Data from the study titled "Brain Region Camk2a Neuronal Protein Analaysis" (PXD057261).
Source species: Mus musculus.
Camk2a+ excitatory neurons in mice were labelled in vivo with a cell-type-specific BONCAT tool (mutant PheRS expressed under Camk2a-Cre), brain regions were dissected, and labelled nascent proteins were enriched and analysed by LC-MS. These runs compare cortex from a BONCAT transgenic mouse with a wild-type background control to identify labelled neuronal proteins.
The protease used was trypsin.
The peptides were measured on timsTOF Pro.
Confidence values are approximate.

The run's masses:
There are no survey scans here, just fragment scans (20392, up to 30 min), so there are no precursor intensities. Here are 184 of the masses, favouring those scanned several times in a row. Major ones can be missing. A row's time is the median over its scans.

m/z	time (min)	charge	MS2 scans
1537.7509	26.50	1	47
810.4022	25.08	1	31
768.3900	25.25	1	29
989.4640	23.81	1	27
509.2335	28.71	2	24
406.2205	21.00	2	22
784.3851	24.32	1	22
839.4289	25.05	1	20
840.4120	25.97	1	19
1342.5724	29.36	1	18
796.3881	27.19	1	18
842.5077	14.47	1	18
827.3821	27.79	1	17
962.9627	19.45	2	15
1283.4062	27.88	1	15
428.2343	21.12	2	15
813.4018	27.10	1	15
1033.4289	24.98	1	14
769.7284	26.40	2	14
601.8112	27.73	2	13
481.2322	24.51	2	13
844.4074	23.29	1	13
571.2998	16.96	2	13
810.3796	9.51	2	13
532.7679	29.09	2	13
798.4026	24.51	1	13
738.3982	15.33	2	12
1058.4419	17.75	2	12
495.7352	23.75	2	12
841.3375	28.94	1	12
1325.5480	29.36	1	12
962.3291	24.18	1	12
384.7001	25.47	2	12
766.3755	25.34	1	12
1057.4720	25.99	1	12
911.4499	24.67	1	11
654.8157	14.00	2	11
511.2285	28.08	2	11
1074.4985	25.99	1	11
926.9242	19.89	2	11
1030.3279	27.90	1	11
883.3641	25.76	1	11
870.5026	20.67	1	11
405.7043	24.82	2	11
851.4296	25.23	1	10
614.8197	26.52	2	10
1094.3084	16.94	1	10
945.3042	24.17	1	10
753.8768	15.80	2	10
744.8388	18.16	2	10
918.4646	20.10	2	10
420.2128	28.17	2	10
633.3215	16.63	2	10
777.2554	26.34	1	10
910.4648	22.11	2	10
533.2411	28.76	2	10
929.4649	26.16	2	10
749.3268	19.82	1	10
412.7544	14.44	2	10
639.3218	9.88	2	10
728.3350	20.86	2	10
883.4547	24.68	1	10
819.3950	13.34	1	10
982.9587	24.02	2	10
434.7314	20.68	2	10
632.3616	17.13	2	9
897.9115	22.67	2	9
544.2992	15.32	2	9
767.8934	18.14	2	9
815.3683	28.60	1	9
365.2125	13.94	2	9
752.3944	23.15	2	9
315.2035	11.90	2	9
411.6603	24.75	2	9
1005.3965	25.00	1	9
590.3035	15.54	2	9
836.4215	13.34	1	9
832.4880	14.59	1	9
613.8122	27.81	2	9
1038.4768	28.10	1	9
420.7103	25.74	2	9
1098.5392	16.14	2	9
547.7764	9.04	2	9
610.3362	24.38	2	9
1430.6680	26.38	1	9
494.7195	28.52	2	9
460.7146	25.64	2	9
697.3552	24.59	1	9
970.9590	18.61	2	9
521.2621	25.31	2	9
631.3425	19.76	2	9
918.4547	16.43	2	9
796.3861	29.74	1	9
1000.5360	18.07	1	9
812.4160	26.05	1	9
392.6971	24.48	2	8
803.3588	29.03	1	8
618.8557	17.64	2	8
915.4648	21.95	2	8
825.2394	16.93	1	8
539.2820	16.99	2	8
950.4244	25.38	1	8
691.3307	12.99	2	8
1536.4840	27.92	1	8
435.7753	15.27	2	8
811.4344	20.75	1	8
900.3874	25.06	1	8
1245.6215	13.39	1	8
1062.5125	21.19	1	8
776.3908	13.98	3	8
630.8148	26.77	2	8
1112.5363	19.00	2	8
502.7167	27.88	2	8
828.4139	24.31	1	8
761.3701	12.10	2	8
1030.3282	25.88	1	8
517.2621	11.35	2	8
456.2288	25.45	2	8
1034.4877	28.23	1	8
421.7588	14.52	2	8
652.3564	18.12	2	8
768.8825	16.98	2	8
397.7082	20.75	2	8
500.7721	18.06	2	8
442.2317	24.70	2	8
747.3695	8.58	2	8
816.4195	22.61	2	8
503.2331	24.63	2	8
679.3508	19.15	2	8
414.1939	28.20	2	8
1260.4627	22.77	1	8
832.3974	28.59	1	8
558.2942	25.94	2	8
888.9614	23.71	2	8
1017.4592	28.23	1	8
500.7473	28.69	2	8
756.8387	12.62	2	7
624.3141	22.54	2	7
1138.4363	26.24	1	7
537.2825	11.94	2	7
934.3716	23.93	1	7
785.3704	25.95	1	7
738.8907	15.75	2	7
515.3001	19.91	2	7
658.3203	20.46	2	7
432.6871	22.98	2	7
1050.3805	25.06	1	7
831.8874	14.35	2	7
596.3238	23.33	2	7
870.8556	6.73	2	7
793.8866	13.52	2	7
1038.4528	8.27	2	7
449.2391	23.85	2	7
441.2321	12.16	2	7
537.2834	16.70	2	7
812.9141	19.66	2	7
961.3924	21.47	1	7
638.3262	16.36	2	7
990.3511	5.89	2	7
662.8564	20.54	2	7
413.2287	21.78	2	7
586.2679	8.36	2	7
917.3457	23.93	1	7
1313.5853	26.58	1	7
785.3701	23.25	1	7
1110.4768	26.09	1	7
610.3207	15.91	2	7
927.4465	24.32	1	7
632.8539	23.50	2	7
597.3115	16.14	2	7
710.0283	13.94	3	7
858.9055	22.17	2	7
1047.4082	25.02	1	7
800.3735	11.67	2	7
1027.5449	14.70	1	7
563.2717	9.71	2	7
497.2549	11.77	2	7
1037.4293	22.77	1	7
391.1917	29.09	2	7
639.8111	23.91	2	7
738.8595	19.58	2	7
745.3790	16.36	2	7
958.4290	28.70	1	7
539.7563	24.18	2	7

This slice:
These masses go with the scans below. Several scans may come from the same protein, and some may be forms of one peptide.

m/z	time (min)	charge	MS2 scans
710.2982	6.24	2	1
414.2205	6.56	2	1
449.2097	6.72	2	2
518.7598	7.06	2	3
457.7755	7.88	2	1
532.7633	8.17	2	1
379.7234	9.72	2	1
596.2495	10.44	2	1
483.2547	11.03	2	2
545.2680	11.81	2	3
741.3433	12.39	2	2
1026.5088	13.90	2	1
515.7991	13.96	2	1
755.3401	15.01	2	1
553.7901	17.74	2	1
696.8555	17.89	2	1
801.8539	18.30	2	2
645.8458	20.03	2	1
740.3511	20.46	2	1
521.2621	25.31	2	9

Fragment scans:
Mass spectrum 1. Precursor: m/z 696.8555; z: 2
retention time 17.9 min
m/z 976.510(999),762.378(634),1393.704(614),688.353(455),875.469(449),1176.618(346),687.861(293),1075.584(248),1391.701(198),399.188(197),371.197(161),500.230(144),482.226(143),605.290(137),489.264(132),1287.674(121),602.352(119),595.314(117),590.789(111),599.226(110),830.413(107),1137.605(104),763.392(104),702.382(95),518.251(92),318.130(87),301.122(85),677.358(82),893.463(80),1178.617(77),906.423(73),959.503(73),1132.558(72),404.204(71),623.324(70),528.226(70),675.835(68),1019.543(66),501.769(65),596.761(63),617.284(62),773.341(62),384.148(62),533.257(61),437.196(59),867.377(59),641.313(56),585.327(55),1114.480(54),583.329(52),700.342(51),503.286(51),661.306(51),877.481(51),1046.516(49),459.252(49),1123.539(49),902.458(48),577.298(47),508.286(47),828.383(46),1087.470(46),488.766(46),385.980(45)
Assignment: SETVTIC[Carbamidomethyl]VVAADK 99%
Protein: Zinc finger protein 462 (Znf462, B1AWL2)
Explained peaks: b3 at 318.130, b4-H2O at 399.188, y9 2+ at 488.766, b5-H2O at 500.230, y5 at 503.286, b5 at 518.251, y6-NH3 at 585.327, y6 at 602.352, parent-H2O 2+ at 687.861, parent-NH3 2+ at 688.353, y7 at 762.378, b7-H2O at 773.341, y8 at 875.469, y9-NH3 at 959.503, y9 at 976.510, y10 at 1075.584, y11 at 1176.618, y12-H2O at 1287.674

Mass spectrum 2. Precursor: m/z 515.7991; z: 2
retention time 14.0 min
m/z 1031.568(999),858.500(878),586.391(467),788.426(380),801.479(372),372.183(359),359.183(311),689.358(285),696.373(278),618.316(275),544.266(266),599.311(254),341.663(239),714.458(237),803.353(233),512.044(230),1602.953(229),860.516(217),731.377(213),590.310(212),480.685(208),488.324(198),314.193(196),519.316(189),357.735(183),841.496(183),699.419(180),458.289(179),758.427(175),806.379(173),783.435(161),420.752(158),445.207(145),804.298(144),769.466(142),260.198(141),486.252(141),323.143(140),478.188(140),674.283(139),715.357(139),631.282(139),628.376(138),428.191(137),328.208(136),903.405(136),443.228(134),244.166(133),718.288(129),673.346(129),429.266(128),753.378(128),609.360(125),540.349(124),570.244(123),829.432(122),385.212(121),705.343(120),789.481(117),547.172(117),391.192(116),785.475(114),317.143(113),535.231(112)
Assignment: TAGSQVINLK 99%
Protein: Zinc finger protein 532 (Znf532, Q6NXK2)
Explained peaks: y2 at 260.198, b4 at 317.143, y6 2+ at 357.735, y8-H2O 2+ at 420.752, b5 at 445.207, b6 at 544.266, y5 at 586.391, y6 at 714.458, b8-H2O at 753.378, y7 at 801.479, y8 at 858.500

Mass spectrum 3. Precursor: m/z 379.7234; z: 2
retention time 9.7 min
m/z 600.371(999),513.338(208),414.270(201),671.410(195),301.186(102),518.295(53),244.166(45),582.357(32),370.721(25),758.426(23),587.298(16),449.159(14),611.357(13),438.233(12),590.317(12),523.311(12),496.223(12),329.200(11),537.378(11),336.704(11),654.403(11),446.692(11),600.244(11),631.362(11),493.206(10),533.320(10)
Assignment: SASVLGPK 99%
Protein: Voltage-dependent P/Q-type calcium channel subunit alpha-1A (Cacna1a, P97445)
Explained peaks: y2 at 244.166, y3 at 301.186, parent-H2O 2+ at 370.721, y4 at 414.270, y5 at 513.338, y6-H2O at 582.357, y6 at 600.371, y7 at 671.410

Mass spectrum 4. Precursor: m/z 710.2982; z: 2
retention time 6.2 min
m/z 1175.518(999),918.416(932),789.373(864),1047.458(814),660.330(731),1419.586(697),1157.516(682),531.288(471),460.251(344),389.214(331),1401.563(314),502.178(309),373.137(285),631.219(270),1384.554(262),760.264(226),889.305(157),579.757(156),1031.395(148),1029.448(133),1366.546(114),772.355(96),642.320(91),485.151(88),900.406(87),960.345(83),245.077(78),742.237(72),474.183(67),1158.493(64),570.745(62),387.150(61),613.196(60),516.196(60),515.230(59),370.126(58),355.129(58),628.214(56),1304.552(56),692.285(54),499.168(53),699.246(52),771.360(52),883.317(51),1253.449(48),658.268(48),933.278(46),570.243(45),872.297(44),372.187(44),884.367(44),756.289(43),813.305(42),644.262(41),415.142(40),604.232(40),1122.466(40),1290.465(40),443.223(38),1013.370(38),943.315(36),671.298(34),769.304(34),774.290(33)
Assignment: DEQEEEEAANQK 99%
Protein: Voltage-dependent P/Q-type calcium channel subunit alpha-1A (Cacna1a, P97445)
Explained peaks: b2 at 245.077, y3-NH3 at 372.187, b3 at 373.137, internal EQE at 387.150, y3 at 389.214, y4-NH3 at 443.223, y4 at 460.251, a4 at 474.183, b4-NH3 at 485.151, b4 at 502.178, y9-H2O 2+ at 515.230, internal EQEE at 516.196, y5 at 531.288, b5 at 631.219, y6-H2O at 642.320, y6 at 660.330, b6 at 760.264, y7-H2O at 771.360, y7 at 789.373, b7 at 889.305, y8-H2O at 900.406, y8 at 918.416, b8-NH3 at 943.315, b8 at 960.345, b9-H2O at 1013.370, y9-H2O at 1029.448, y9 at 1047.458, y10-H2O at 1157.516, y10-NH3 at 1158.493, y10 at 1175.518, y11 at 1304.552, parent at 1419.586

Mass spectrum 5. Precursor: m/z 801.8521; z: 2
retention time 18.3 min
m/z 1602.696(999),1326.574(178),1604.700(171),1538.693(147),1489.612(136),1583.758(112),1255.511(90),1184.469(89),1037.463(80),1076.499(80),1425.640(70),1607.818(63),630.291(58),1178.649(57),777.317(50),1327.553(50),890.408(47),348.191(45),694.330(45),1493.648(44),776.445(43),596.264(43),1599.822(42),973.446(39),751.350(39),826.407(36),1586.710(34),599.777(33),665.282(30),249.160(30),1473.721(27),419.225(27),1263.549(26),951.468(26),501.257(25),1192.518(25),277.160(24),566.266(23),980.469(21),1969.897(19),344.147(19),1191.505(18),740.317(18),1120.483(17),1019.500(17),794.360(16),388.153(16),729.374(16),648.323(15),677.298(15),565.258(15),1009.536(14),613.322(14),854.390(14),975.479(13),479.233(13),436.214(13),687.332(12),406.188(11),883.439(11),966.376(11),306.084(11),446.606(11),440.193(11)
Assignment: IYAAMM[Dioxidation]IM[Oxidation]EYYR 55%; else IYAAM[Dioxidation]MIM[Oxidation]EYYR 30%
Same sequence; the site is what is uncertain.
Protein: Voltage-dependent P/Q-type calcium channel subunit alpha-1A (Cacna1a, P97445)
Explained peaks under the best match: a2 at 249.160, b2 at 277.160, b3 at 348.191, b4 at 419.225, y4 at 630.291, y5 at 777.317, y6-CH4SO at 826.407, y6 at 890.408, y8-CH4SO at 1120.483, y8 at 1184.469, y9 at 1255.511, y10 at 1326.574, y11 at 1489.612, parent at 1602.696

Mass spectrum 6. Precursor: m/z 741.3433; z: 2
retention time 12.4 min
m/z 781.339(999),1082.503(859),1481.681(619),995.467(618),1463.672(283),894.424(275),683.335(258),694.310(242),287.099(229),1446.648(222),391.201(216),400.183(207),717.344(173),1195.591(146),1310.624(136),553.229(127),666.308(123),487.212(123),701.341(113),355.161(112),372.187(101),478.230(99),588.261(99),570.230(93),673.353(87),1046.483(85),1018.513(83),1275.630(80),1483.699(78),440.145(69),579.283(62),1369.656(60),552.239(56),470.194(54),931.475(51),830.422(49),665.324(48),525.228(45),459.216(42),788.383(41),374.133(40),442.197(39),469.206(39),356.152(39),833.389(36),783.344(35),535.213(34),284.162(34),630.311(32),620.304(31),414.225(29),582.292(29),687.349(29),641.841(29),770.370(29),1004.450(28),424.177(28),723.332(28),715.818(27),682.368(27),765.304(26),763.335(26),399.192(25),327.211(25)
Assignment: GNDLSTISDTSPM[Oxidation]K 99%
Protein: Voltage-dependent P/Q-type calcium channel subunit alpha-1A (Cacna1a, P97445)
Explained peaks: b3 at 287.099, a4 at 372.187, y3 at 391.201, b4 at 400.183, b5-H2O at 469.206, b5-NH3 at 470.194, y4 at 478.230, b5 at 487.212, y5 at 579.283, b6 at 588.261, y6-CH4SO at 630.311, a7 at 673.353, b7-H2O at 683.335, y6 at 694.310, b7 at 701.341, y7-CH4SO at 717.344, y7-H2O at 763.335, b8-H2O at 770.370, y7 at 781.339, b8 at 788.383, y8-CH4SO at 830.422, y8 at 894.424, y9-CH4SO at 931.475, y9 at 995.467, b10 at 1004.450, y10 at 1082.503, y11 at 1195.591, y12 at 1310.624, parent at 1481.681

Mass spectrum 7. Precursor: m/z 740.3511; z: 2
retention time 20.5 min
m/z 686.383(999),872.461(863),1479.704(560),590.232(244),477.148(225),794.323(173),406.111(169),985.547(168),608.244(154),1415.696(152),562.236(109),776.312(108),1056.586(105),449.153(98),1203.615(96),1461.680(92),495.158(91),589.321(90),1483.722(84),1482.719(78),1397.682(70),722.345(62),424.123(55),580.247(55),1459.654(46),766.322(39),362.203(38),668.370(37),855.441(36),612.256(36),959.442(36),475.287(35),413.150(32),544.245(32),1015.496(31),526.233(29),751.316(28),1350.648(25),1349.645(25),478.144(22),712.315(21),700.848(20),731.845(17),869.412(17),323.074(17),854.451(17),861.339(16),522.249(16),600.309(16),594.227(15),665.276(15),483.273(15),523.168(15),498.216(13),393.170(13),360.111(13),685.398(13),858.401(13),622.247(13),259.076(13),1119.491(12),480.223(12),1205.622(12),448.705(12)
Assignment: EM[Oxidation]M[Oxidation]AIWPNLSQK 99%
Protein: Voltage-dependent P/Q-type calcium channel subunit alpha-1A (Cacna1a, P97445)
Explained peaks: b2-H2O at 259.076, y3 at 362.203, b3-H2O at 406.111, b3 at 424.123, y4 at 475.287, b4-H2O at 477.148, b4 at 495.158, b5-CH4SO at 544.245, a5 at 580.247, y5 at 589.321, b5-H2O at 590.232, b5 at 608.244, y6-H2O at 668.370, y6 at 686.383, parent-NH3 2+ at 731.845, a6 at 766.322, b6-H2O at 776.312, b6 at 794.323, y7-H2O at 854.451, y7-NH3 at 855.441, y7 at 872.461, y8 at 985.547, y9 at 1056.586, y10 at 1203.615, y11 at 1350.648, parent at 1479.704

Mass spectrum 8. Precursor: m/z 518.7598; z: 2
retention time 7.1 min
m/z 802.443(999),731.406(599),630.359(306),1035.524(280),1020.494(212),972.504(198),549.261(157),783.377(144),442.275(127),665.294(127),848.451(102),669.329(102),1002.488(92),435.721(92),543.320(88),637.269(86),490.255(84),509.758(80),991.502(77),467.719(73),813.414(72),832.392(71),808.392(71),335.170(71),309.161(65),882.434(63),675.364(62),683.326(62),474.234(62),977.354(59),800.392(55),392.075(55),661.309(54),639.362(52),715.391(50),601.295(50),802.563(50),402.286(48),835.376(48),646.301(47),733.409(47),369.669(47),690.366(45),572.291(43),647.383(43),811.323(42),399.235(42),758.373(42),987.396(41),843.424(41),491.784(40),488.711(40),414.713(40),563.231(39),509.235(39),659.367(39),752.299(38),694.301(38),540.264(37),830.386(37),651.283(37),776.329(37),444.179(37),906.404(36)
Assignment: SM[Oxidation]ATSTPVAR 99%
Protein: Zinc finger protein 462 (Znf462, B1AWL2)
Explained peaks: y4 at 442.275, parent-H2O 2+ at 509.758, y5 at 543.320, y6 at 630.359, y7 at 731.406, y8 at 802.443

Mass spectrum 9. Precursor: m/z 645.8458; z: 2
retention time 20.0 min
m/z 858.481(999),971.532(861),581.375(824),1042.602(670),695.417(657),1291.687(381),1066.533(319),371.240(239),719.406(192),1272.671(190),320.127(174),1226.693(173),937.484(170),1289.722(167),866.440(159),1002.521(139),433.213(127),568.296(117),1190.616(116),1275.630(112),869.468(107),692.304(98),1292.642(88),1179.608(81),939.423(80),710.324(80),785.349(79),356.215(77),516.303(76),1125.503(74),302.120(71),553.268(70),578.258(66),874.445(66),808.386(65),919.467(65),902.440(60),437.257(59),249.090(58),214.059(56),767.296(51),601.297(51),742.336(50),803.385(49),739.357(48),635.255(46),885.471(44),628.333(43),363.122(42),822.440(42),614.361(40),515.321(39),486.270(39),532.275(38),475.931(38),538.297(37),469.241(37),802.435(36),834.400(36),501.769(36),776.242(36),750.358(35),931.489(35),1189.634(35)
Assignment: TM[Oxidation]ALYNPIPVR 99%
Protein: Voltage-dependent P/Q-type calcium channel subunit alpha-1A (Cacna1a, P97445) (or a close relative)
Explained peaks: b2 at 249.090, b3-H2O at 302.120, b3 at 320.127, y3 at 371.240, b4 at 433.213, b5-CH4SO at 532.275, b5-H2O at 578.258, y5 at 581.375, b6-H2O at 692.304, y6 at 695.417, b6 at 710.324, y7 at 858.481, b8-H2O at 902.440, y9 at 1042.602, y10 at 1189.634

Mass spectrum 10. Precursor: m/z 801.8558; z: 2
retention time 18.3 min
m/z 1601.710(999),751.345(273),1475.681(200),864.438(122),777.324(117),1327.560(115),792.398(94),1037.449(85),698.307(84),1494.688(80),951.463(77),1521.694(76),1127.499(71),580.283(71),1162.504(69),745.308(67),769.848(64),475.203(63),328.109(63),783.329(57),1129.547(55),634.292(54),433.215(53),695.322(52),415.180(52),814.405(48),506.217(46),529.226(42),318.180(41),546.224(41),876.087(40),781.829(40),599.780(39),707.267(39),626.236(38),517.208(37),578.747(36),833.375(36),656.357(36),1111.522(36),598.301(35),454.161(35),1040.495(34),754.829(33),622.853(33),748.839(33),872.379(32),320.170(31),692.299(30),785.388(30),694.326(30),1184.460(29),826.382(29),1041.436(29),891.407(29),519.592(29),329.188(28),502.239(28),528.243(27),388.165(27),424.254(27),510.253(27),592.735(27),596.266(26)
Assignment: unassigned

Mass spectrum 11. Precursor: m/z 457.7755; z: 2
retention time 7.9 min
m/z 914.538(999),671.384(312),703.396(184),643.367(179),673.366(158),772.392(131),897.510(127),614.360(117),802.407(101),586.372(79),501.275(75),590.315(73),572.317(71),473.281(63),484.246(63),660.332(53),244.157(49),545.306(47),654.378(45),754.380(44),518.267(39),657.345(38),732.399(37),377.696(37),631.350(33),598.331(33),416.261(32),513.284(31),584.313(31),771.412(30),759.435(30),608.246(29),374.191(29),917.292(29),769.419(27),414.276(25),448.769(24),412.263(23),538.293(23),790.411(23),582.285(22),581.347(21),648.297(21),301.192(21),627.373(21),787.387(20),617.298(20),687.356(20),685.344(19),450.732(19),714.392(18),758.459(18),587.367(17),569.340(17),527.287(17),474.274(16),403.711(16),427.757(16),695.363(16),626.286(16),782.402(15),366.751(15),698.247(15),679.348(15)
Assignment: RSASVLGPK 85%
Protein: Voltage-dependent P/Q-type calcium channel subunit alpha-1A (Cacna1a, P97445)
Explained peaks: y3 at 301.192, y4 at 414.276, parent-H2O 2+ at 448.769, a5 at 473.281, b5-NH3 at 484.246, b5 at 501.275, a6 at 586.372, b6 at 614.360, y7-NH3 at 654.378, b7 at 671.384, parent at 914.538

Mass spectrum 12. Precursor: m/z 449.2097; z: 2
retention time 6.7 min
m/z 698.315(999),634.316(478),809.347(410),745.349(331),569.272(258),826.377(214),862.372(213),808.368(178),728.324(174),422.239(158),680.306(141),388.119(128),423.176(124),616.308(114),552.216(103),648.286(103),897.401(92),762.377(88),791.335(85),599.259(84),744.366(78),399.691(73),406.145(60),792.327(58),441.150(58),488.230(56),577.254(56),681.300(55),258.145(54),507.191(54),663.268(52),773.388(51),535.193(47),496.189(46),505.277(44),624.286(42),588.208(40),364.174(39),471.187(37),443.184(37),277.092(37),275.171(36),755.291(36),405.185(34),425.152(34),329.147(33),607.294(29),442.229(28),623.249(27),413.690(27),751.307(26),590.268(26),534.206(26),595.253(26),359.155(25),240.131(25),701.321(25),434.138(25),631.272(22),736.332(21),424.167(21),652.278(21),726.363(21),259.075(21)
Assignment: AQEM[Oxidation]FQK 99%
Protein: Voltage-dependent P/Q-type calcium channel subunit alpha-1A (Cacna1a, P97445)
Explained peaks: y2-NH3 at 258.145, y2 at 275.171, b3 at 329.147, y6 2+ at 413.690, y3 at 422.239, y4-CH4SO at 505.277, y4 at 569.272, a5 at 595.253, b5 at 623.249, y5-CH4SO at 634.316, y5-H2O at 680.306, y5-NH3 at 681.300, y5 at 698.315, b6 at 751.307, y6-CH4SO at 762.377, y6-H2O at 808.368, y6-NH3 at 809.347, y6 at 826.377

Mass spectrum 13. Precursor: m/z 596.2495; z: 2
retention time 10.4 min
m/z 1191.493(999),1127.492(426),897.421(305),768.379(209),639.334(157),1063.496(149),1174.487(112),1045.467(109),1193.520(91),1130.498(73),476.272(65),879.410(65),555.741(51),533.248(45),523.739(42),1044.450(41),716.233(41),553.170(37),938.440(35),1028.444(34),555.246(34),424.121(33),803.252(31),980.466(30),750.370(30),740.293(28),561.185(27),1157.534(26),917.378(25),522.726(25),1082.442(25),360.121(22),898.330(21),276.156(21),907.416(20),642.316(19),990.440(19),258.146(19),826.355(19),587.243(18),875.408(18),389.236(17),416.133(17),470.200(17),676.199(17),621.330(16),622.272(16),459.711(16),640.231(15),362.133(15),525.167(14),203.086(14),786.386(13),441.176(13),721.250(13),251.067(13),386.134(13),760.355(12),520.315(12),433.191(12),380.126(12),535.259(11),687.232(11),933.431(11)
Assignment: M[Oxidation]M[Oxidation]EEYSLEK 99%
Protein: Voltage-dependent P/Q-type calcium channel subunit alpha-1A (Cacna1a, P97445)
Explained peaks: y2-H2O at 258.146, y2 at 276.156, b3-CH4SO at 360.121, y3 at 389.236, b3 at 424.121, y4 at 476.272, y8 2+ at 522.726, a4 at 525.167, b4 at 553.170, parent-H2O 2+ at 587.243, y5-H2O at 621.330, y5 at 639.334, b5 at 716.233, y6-H2O at 750.370, y6 at 768.379, b6 at 803.252, y7-H2O at 879.410, y7 at 897.421, b7-H2O at 898.330, y8 at 1044.450, parent at 1191.493

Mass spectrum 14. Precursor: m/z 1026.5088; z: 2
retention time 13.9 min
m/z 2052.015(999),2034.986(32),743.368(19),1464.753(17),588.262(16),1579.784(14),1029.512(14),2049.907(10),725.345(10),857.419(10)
Assignment: IGNSTN[Deamidated]PGPALATNPQNAASR 80%; else IGN[Deamidated]STNPGPALATNPQNAASR 5%
Same sequence; the site is what is uncertain.
Protein: Voltage-dependent P/Q-type calcium channel subunit alpha-1A (Cacna1a, P97445)
Explained peaks under the best match: b6 at 588.262, y7 at 743.368, y8 at 857.419, y10 at 1029.512, y15 at 1464.753, y16 at 1579.784, parent at 2052.015

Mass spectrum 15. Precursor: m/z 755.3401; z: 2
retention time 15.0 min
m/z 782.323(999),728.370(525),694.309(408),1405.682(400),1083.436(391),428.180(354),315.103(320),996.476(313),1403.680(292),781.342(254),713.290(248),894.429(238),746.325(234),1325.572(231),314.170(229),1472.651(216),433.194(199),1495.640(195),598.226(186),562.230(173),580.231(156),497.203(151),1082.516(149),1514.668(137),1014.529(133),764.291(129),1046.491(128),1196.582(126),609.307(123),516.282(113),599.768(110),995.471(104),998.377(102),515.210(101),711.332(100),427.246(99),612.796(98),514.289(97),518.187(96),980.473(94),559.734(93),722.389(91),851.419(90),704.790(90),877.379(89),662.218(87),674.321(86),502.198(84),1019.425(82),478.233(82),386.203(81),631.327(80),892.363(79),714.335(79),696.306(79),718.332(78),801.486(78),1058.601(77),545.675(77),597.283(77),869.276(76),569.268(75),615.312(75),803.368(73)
Assignment: [Formyl]-GNDLSTISDTSPM[Oxidation]K 35%
Protein: Voltage-dependent P/Q-type calcium channel subunit alpha-1A (Cacna1a, P97445), if the peptide is right
Explained peaks: b4 at 428.180, y4 at 478.233, b5-H2O at 497.203, b5 at 515.210, y6 at 694.309, b7-H2O at 711.332, parent-H2O 2+ at 746.325, y7 at 781.342, y8 at 894.429, y9 at 995.471, y10 at 1082.516

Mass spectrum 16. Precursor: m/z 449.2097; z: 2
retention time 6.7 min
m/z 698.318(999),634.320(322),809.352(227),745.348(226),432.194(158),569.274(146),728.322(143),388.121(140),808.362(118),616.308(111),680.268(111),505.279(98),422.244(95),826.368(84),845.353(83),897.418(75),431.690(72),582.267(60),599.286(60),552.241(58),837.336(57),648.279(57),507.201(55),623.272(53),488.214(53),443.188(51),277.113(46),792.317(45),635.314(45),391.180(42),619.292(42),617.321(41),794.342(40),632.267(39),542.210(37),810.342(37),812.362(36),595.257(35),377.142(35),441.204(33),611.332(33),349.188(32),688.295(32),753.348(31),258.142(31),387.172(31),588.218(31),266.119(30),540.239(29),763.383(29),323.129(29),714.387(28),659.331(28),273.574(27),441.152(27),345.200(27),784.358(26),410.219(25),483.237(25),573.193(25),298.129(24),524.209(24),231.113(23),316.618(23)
The same precursor as scan 12 and at about the same time. The peaks in common include that scan's y3, y4, y5 and y6.
Assignment: AQEM[Oxidation]FQK 95%
Protein: Voltage-dependent P/Q-type calcium channel subunit alpha-1A (Cacna1a, P97445)
Explained peaks: y2-NH3 at 258.142, y3 at 422.244, y4-CH4SO at 505.279, y4-NH3 at 552.241, y4 at 569.274, y5-CH4SO at 634.320, y5 at 698.318, y6-H2O at 808.362, y6-NH3 at 809.352, y6 at 826.368, parent at 897.418

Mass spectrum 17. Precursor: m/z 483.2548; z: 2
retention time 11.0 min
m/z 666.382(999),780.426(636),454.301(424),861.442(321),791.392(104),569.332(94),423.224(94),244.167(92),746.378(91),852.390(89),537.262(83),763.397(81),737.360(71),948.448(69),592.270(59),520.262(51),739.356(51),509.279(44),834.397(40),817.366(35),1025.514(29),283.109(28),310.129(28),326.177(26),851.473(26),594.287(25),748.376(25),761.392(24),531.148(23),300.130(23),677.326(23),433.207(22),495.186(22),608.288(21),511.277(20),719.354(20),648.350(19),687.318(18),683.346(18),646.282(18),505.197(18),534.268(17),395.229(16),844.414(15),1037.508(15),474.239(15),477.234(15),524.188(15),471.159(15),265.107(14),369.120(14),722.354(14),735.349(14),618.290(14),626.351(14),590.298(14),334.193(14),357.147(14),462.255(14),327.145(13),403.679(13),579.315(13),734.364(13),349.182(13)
Assignment: NANPDPLPK 99%
Protein: Voltage-dependent P/Q-type calcium channel subunit alpha-1A (Cacna1a, P97445)
Explained peaks: y2 at 244.167, b3-NH3 at 283.109, b3 at 300.130, internal PDPL at 423.224, y4 at 454.301, b5-NH3 at 495.186, y5 at 569.332, y6 at 666.382, b7 at 722.354, y7-NH3 at 763.397, y7 at 780.426, y8 at 851.473

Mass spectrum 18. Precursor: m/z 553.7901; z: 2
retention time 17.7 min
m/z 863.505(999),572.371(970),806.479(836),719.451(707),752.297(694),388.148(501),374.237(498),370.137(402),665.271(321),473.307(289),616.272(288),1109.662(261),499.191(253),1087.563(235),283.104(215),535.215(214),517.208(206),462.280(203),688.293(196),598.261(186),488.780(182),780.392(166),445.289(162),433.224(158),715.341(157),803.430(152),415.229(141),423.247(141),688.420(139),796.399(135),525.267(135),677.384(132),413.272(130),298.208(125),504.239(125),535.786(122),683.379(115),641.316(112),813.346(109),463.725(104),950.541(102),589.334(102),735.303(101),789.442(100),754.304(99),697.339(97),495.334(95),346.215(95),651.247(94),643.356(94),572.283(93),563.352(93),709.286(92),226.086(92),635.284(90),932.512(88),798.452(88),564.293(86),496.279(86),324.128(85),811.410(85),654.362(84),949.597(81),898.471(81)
Assignment: [Formyl]-GASGSFVVVQK 90%
Protein: Heterochromatin protein 1-binding protein 3 (Hp1bp3, Q3TEA8)
Explained peaks: b3-H2O at 226.086, b4-H2O at 283.104, internal FVV at 346.215, b5-H2O at 370.137, y3 at 374.237, b5 at 388.148, y8-H2O 2+ at 423.247, y4 at 473.307, b6-H2O at 517.208, b6 at 535.215, y5 at 572.371, b7-H2O at 616.272, b8-H2O at 715.341, y6 at 719.451, y7-NH3 at 789.442, y7 at 806.479, y8 at 863.505, y9-H2O at 932.512, y9 at 950.541

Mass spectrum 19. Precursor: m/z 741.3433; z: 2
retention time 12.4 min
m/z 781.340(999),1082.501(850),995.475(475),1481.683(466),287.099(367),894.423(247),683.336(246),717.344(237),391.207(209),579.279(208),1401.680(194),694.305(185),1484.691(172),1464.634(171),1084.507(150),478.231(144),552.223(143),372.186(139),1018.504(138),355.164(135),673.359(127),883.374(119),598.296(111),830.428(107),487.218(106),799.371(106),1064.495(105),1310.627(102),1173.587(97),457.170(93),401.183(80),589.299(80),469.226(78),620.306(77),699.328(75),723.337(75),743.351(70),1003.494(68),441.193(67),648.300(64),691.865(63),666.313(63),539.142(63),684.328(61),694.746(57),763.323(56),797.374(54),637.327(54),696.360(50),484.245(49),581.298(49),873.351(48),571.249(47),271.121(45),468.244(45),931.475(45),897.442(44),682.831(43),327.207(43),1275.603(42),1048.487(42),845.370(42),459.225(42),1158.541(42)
Same precursor as scan 6 and at about the same time. The peaks in common include that scan's y4, y5, y6, y7, y8, y9, y10 and y12.
Assignment: GNDLSTISDTSPM[Oxidation]K 99%
Protein: Voltage-dependent P/Q-type calcium channel subunit alpha-1A (Cacna1a, P97445)
Explained peaks: b3 at 287.099, y3 at 391.207, y4 at 478.231, b5 at 487.218, y5 at 579.279, y11-H2O 2+ at 589.299, y11 2+ at 598.296, b7-H2O at 683.336, b7-NH3 at 684.328, y6 at 694.305, y7-CH4SO at 717.344, y7-H2O at 763.323, y7 at 781.340, y8-CH4SO at 830.428, y8 at 894.423, y9-CH4SO at 931.475, y9 at 995.475, y10-CH4SO at 1018.504, y10-H2O at 1064.495, y10 at 1082.501, y12 at 1310.627, parent at 1481.683

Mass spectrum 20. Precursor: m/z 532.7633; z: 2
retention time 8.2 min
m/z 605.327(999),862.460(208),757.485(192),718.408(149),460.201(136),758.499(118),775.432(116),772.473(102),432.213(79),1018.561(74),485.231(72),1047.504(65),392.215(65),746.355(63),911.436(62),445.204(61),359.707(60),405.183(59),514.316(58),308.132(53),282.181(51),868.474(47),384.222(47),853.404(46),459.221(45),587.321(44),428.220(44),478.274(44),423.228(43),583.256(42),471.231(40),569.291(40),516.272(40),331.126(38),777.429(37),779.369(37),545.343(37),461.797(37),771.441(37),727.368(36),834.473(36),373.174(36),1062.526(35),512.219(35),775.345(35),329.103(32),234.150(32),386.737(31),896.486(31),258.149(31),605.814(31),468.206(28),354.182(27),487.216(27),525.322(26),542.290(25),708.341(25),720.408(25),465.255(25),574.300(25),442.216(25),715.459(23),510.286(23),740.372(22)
Assignment: SDSGIAAAASSK 90%
Protein: Zinc finger protein 532 (Znf532, Q6NXK2)
Explained peaks: b4-H2O at 329.103, y8 2+ at 359.707, internal DSGI at 373.174, y4 at 392.215, y10-NH3 2+ at 423.228, b5 at 460.201, y6-H2O at 516.272, y7-H2O at 587.321, y7 at 605.327, y8 at 718.408, y9 at 775.432, y10 at 862.460

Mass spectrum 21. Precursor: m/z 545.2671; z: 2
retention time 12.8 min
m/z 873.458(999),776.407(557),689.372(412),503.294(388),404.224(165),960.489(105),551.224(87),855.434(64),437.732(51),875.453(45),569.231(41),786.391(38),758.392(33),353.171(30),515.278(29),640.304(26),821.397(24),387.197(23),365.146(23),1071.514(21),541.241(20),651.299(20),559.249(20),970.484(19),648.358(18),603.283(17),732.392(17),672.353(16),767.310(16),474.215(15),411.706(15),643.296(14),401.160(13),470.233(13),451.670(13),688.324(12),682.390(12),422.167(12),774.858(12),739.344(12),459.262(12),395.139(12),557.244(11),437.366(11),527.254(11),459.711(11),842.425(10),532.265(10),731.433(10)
Assignment: ESPSWVTQR 99%
Protein: Voltage-dependent P/Q-type calcium channel subunit alpha-1A (Cacna1a, P97445)
Explained peaks: y3-NH3 at 387.197, y3 at 404.224, y4 at 503.294, b5-H2O at 569.231, y5-NH3 at 672.353, y5 at 689.372, y6-H2O at 758.392, y6 at 776.407, y7 at 873.458, y8 at 960.489

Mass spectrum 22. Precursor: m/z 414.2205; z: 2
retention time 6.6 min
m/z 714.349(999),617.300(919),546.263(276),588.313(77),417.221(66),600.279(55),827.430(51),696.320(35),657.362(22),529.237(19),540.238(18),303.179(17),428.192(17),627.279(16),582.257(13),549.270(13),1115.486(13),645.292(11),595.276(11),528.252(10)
Assignment: LPAENQR 99%
Protein: Voltage-dependent P/Q-type calcium channel subunit alpha-1A (Cacna1a, P97445)
Explained peaks: y2 at 303.179, y3 at 417.221, y4-H2O at 528.252, y4-NH3 at 529.237, internal PAENQ at 540.238, y4 at 546.263, y5-NH3 at 600.279, y5 at 617.300, y6 at 714.349

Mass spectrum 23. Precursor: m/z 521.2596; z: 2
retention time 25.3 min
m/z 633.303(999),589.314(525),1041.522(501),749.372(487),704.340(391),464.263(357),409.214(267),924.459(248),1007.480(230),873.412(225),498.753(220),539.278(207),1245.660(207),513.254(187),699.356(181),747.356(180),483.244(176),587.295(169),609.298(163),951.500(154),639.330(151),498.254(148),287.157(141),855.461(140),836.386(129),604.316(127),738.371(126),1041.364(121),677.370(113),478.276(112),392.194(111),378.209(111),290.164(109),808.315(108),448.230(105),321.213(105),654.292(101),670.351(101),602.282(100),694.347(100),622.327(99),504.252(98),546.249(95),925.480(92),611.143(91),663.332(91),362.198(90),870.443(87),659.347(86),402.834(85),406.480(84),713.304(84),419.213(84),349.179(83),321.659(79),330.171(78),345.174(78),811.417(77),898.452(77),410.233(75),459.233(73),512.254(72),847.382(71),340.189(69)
Assignment: unidentified

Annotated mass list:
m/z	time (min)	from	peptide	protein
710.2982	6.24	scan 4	DEQEEEEAANQK	Cacna1a
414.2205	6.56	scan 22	LPAENQR	Cacna1a
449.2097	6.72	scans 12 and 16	AQEM[Oxidation]FQK	Cacna1a
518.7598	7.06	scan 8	SM[Oxidation]ATSTPVAR	Znf462
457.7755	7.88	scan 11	RSASVLGPK	Cacna1a
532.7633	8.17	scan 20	SDSGIAAAASSK	Znf532
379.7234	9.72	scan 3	SASVLGPK	Cacna1a
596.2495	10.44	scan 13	M[Oxidation]M[Oxidation]EEYSLEK	Cacna1a
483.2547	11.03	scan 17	NANPDPLPK	Cacna1a
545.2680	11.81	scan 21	ESPSWVTQR	Cacna1a
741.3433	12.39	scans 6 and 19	GNDLSTISDTSPM[Oxidation]K	Cacna1a
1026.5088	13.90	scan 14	IGNSTN[Deamidated]PGPALATNPQNAASR (site uncertain)	Cacna1a
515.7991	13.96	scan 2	TAGSQVINLK	Znf532
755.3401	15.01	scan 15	[Formyl]-GNDLSTISDTSPM[Oxidation]K (only a guess)	Cacna1a, if the peptide is right
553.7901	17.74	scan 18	[Formyl]-GASGSFVVVQK	Hp1bp3
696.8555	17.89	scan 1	SETVTIC[Carbamidomethyl]VVAADK	Znf462
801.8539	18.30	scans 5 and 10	IYAAMM[Dioxidation]IM[Oxidation]EYYR (site uncertain)	Cacna1a
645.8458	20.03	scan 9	TM[Oxidation]ALYNPIPVR	Cacna1a (or a close relative)
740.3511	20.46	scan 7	EM[Oxidation]M[Oxidation]AIWPNLSQK	Cacna1a
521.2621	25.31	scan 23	unknown	-

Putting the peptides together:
- Scans 1 and 8: 2 peptides of Zinc finger protein 462 (Znf462, B1AWL2). These scans cover residues 979-988 and 2472-2484 of its 2495 residues.
- Scans 2 and 20: 2 peptides of Zinc finger protein 532 (Znf532, Q6NXK2). These scans cover residues 248-259 and 459-468 of its 1036 residues.
- Scans 3, 4, 5, 6, 7, 9, 11, 12, 13, 14, 16, 17, 19, 21 and 22: 13 peptides of Voltage-dependent P/Q-type calcium channel subunit alpha-1A (Cacna1a, P97445). These scans cover residues 60-70, 728-739, 1055-1075, 1140-1148, 1472-1480, 1877-1888, 1907-1918, 1978-1993, 2048-2054 and 2061-2083 of its 2368 residues. 1 of the peptides could also come from a close relative. Scan 15 may belong here too.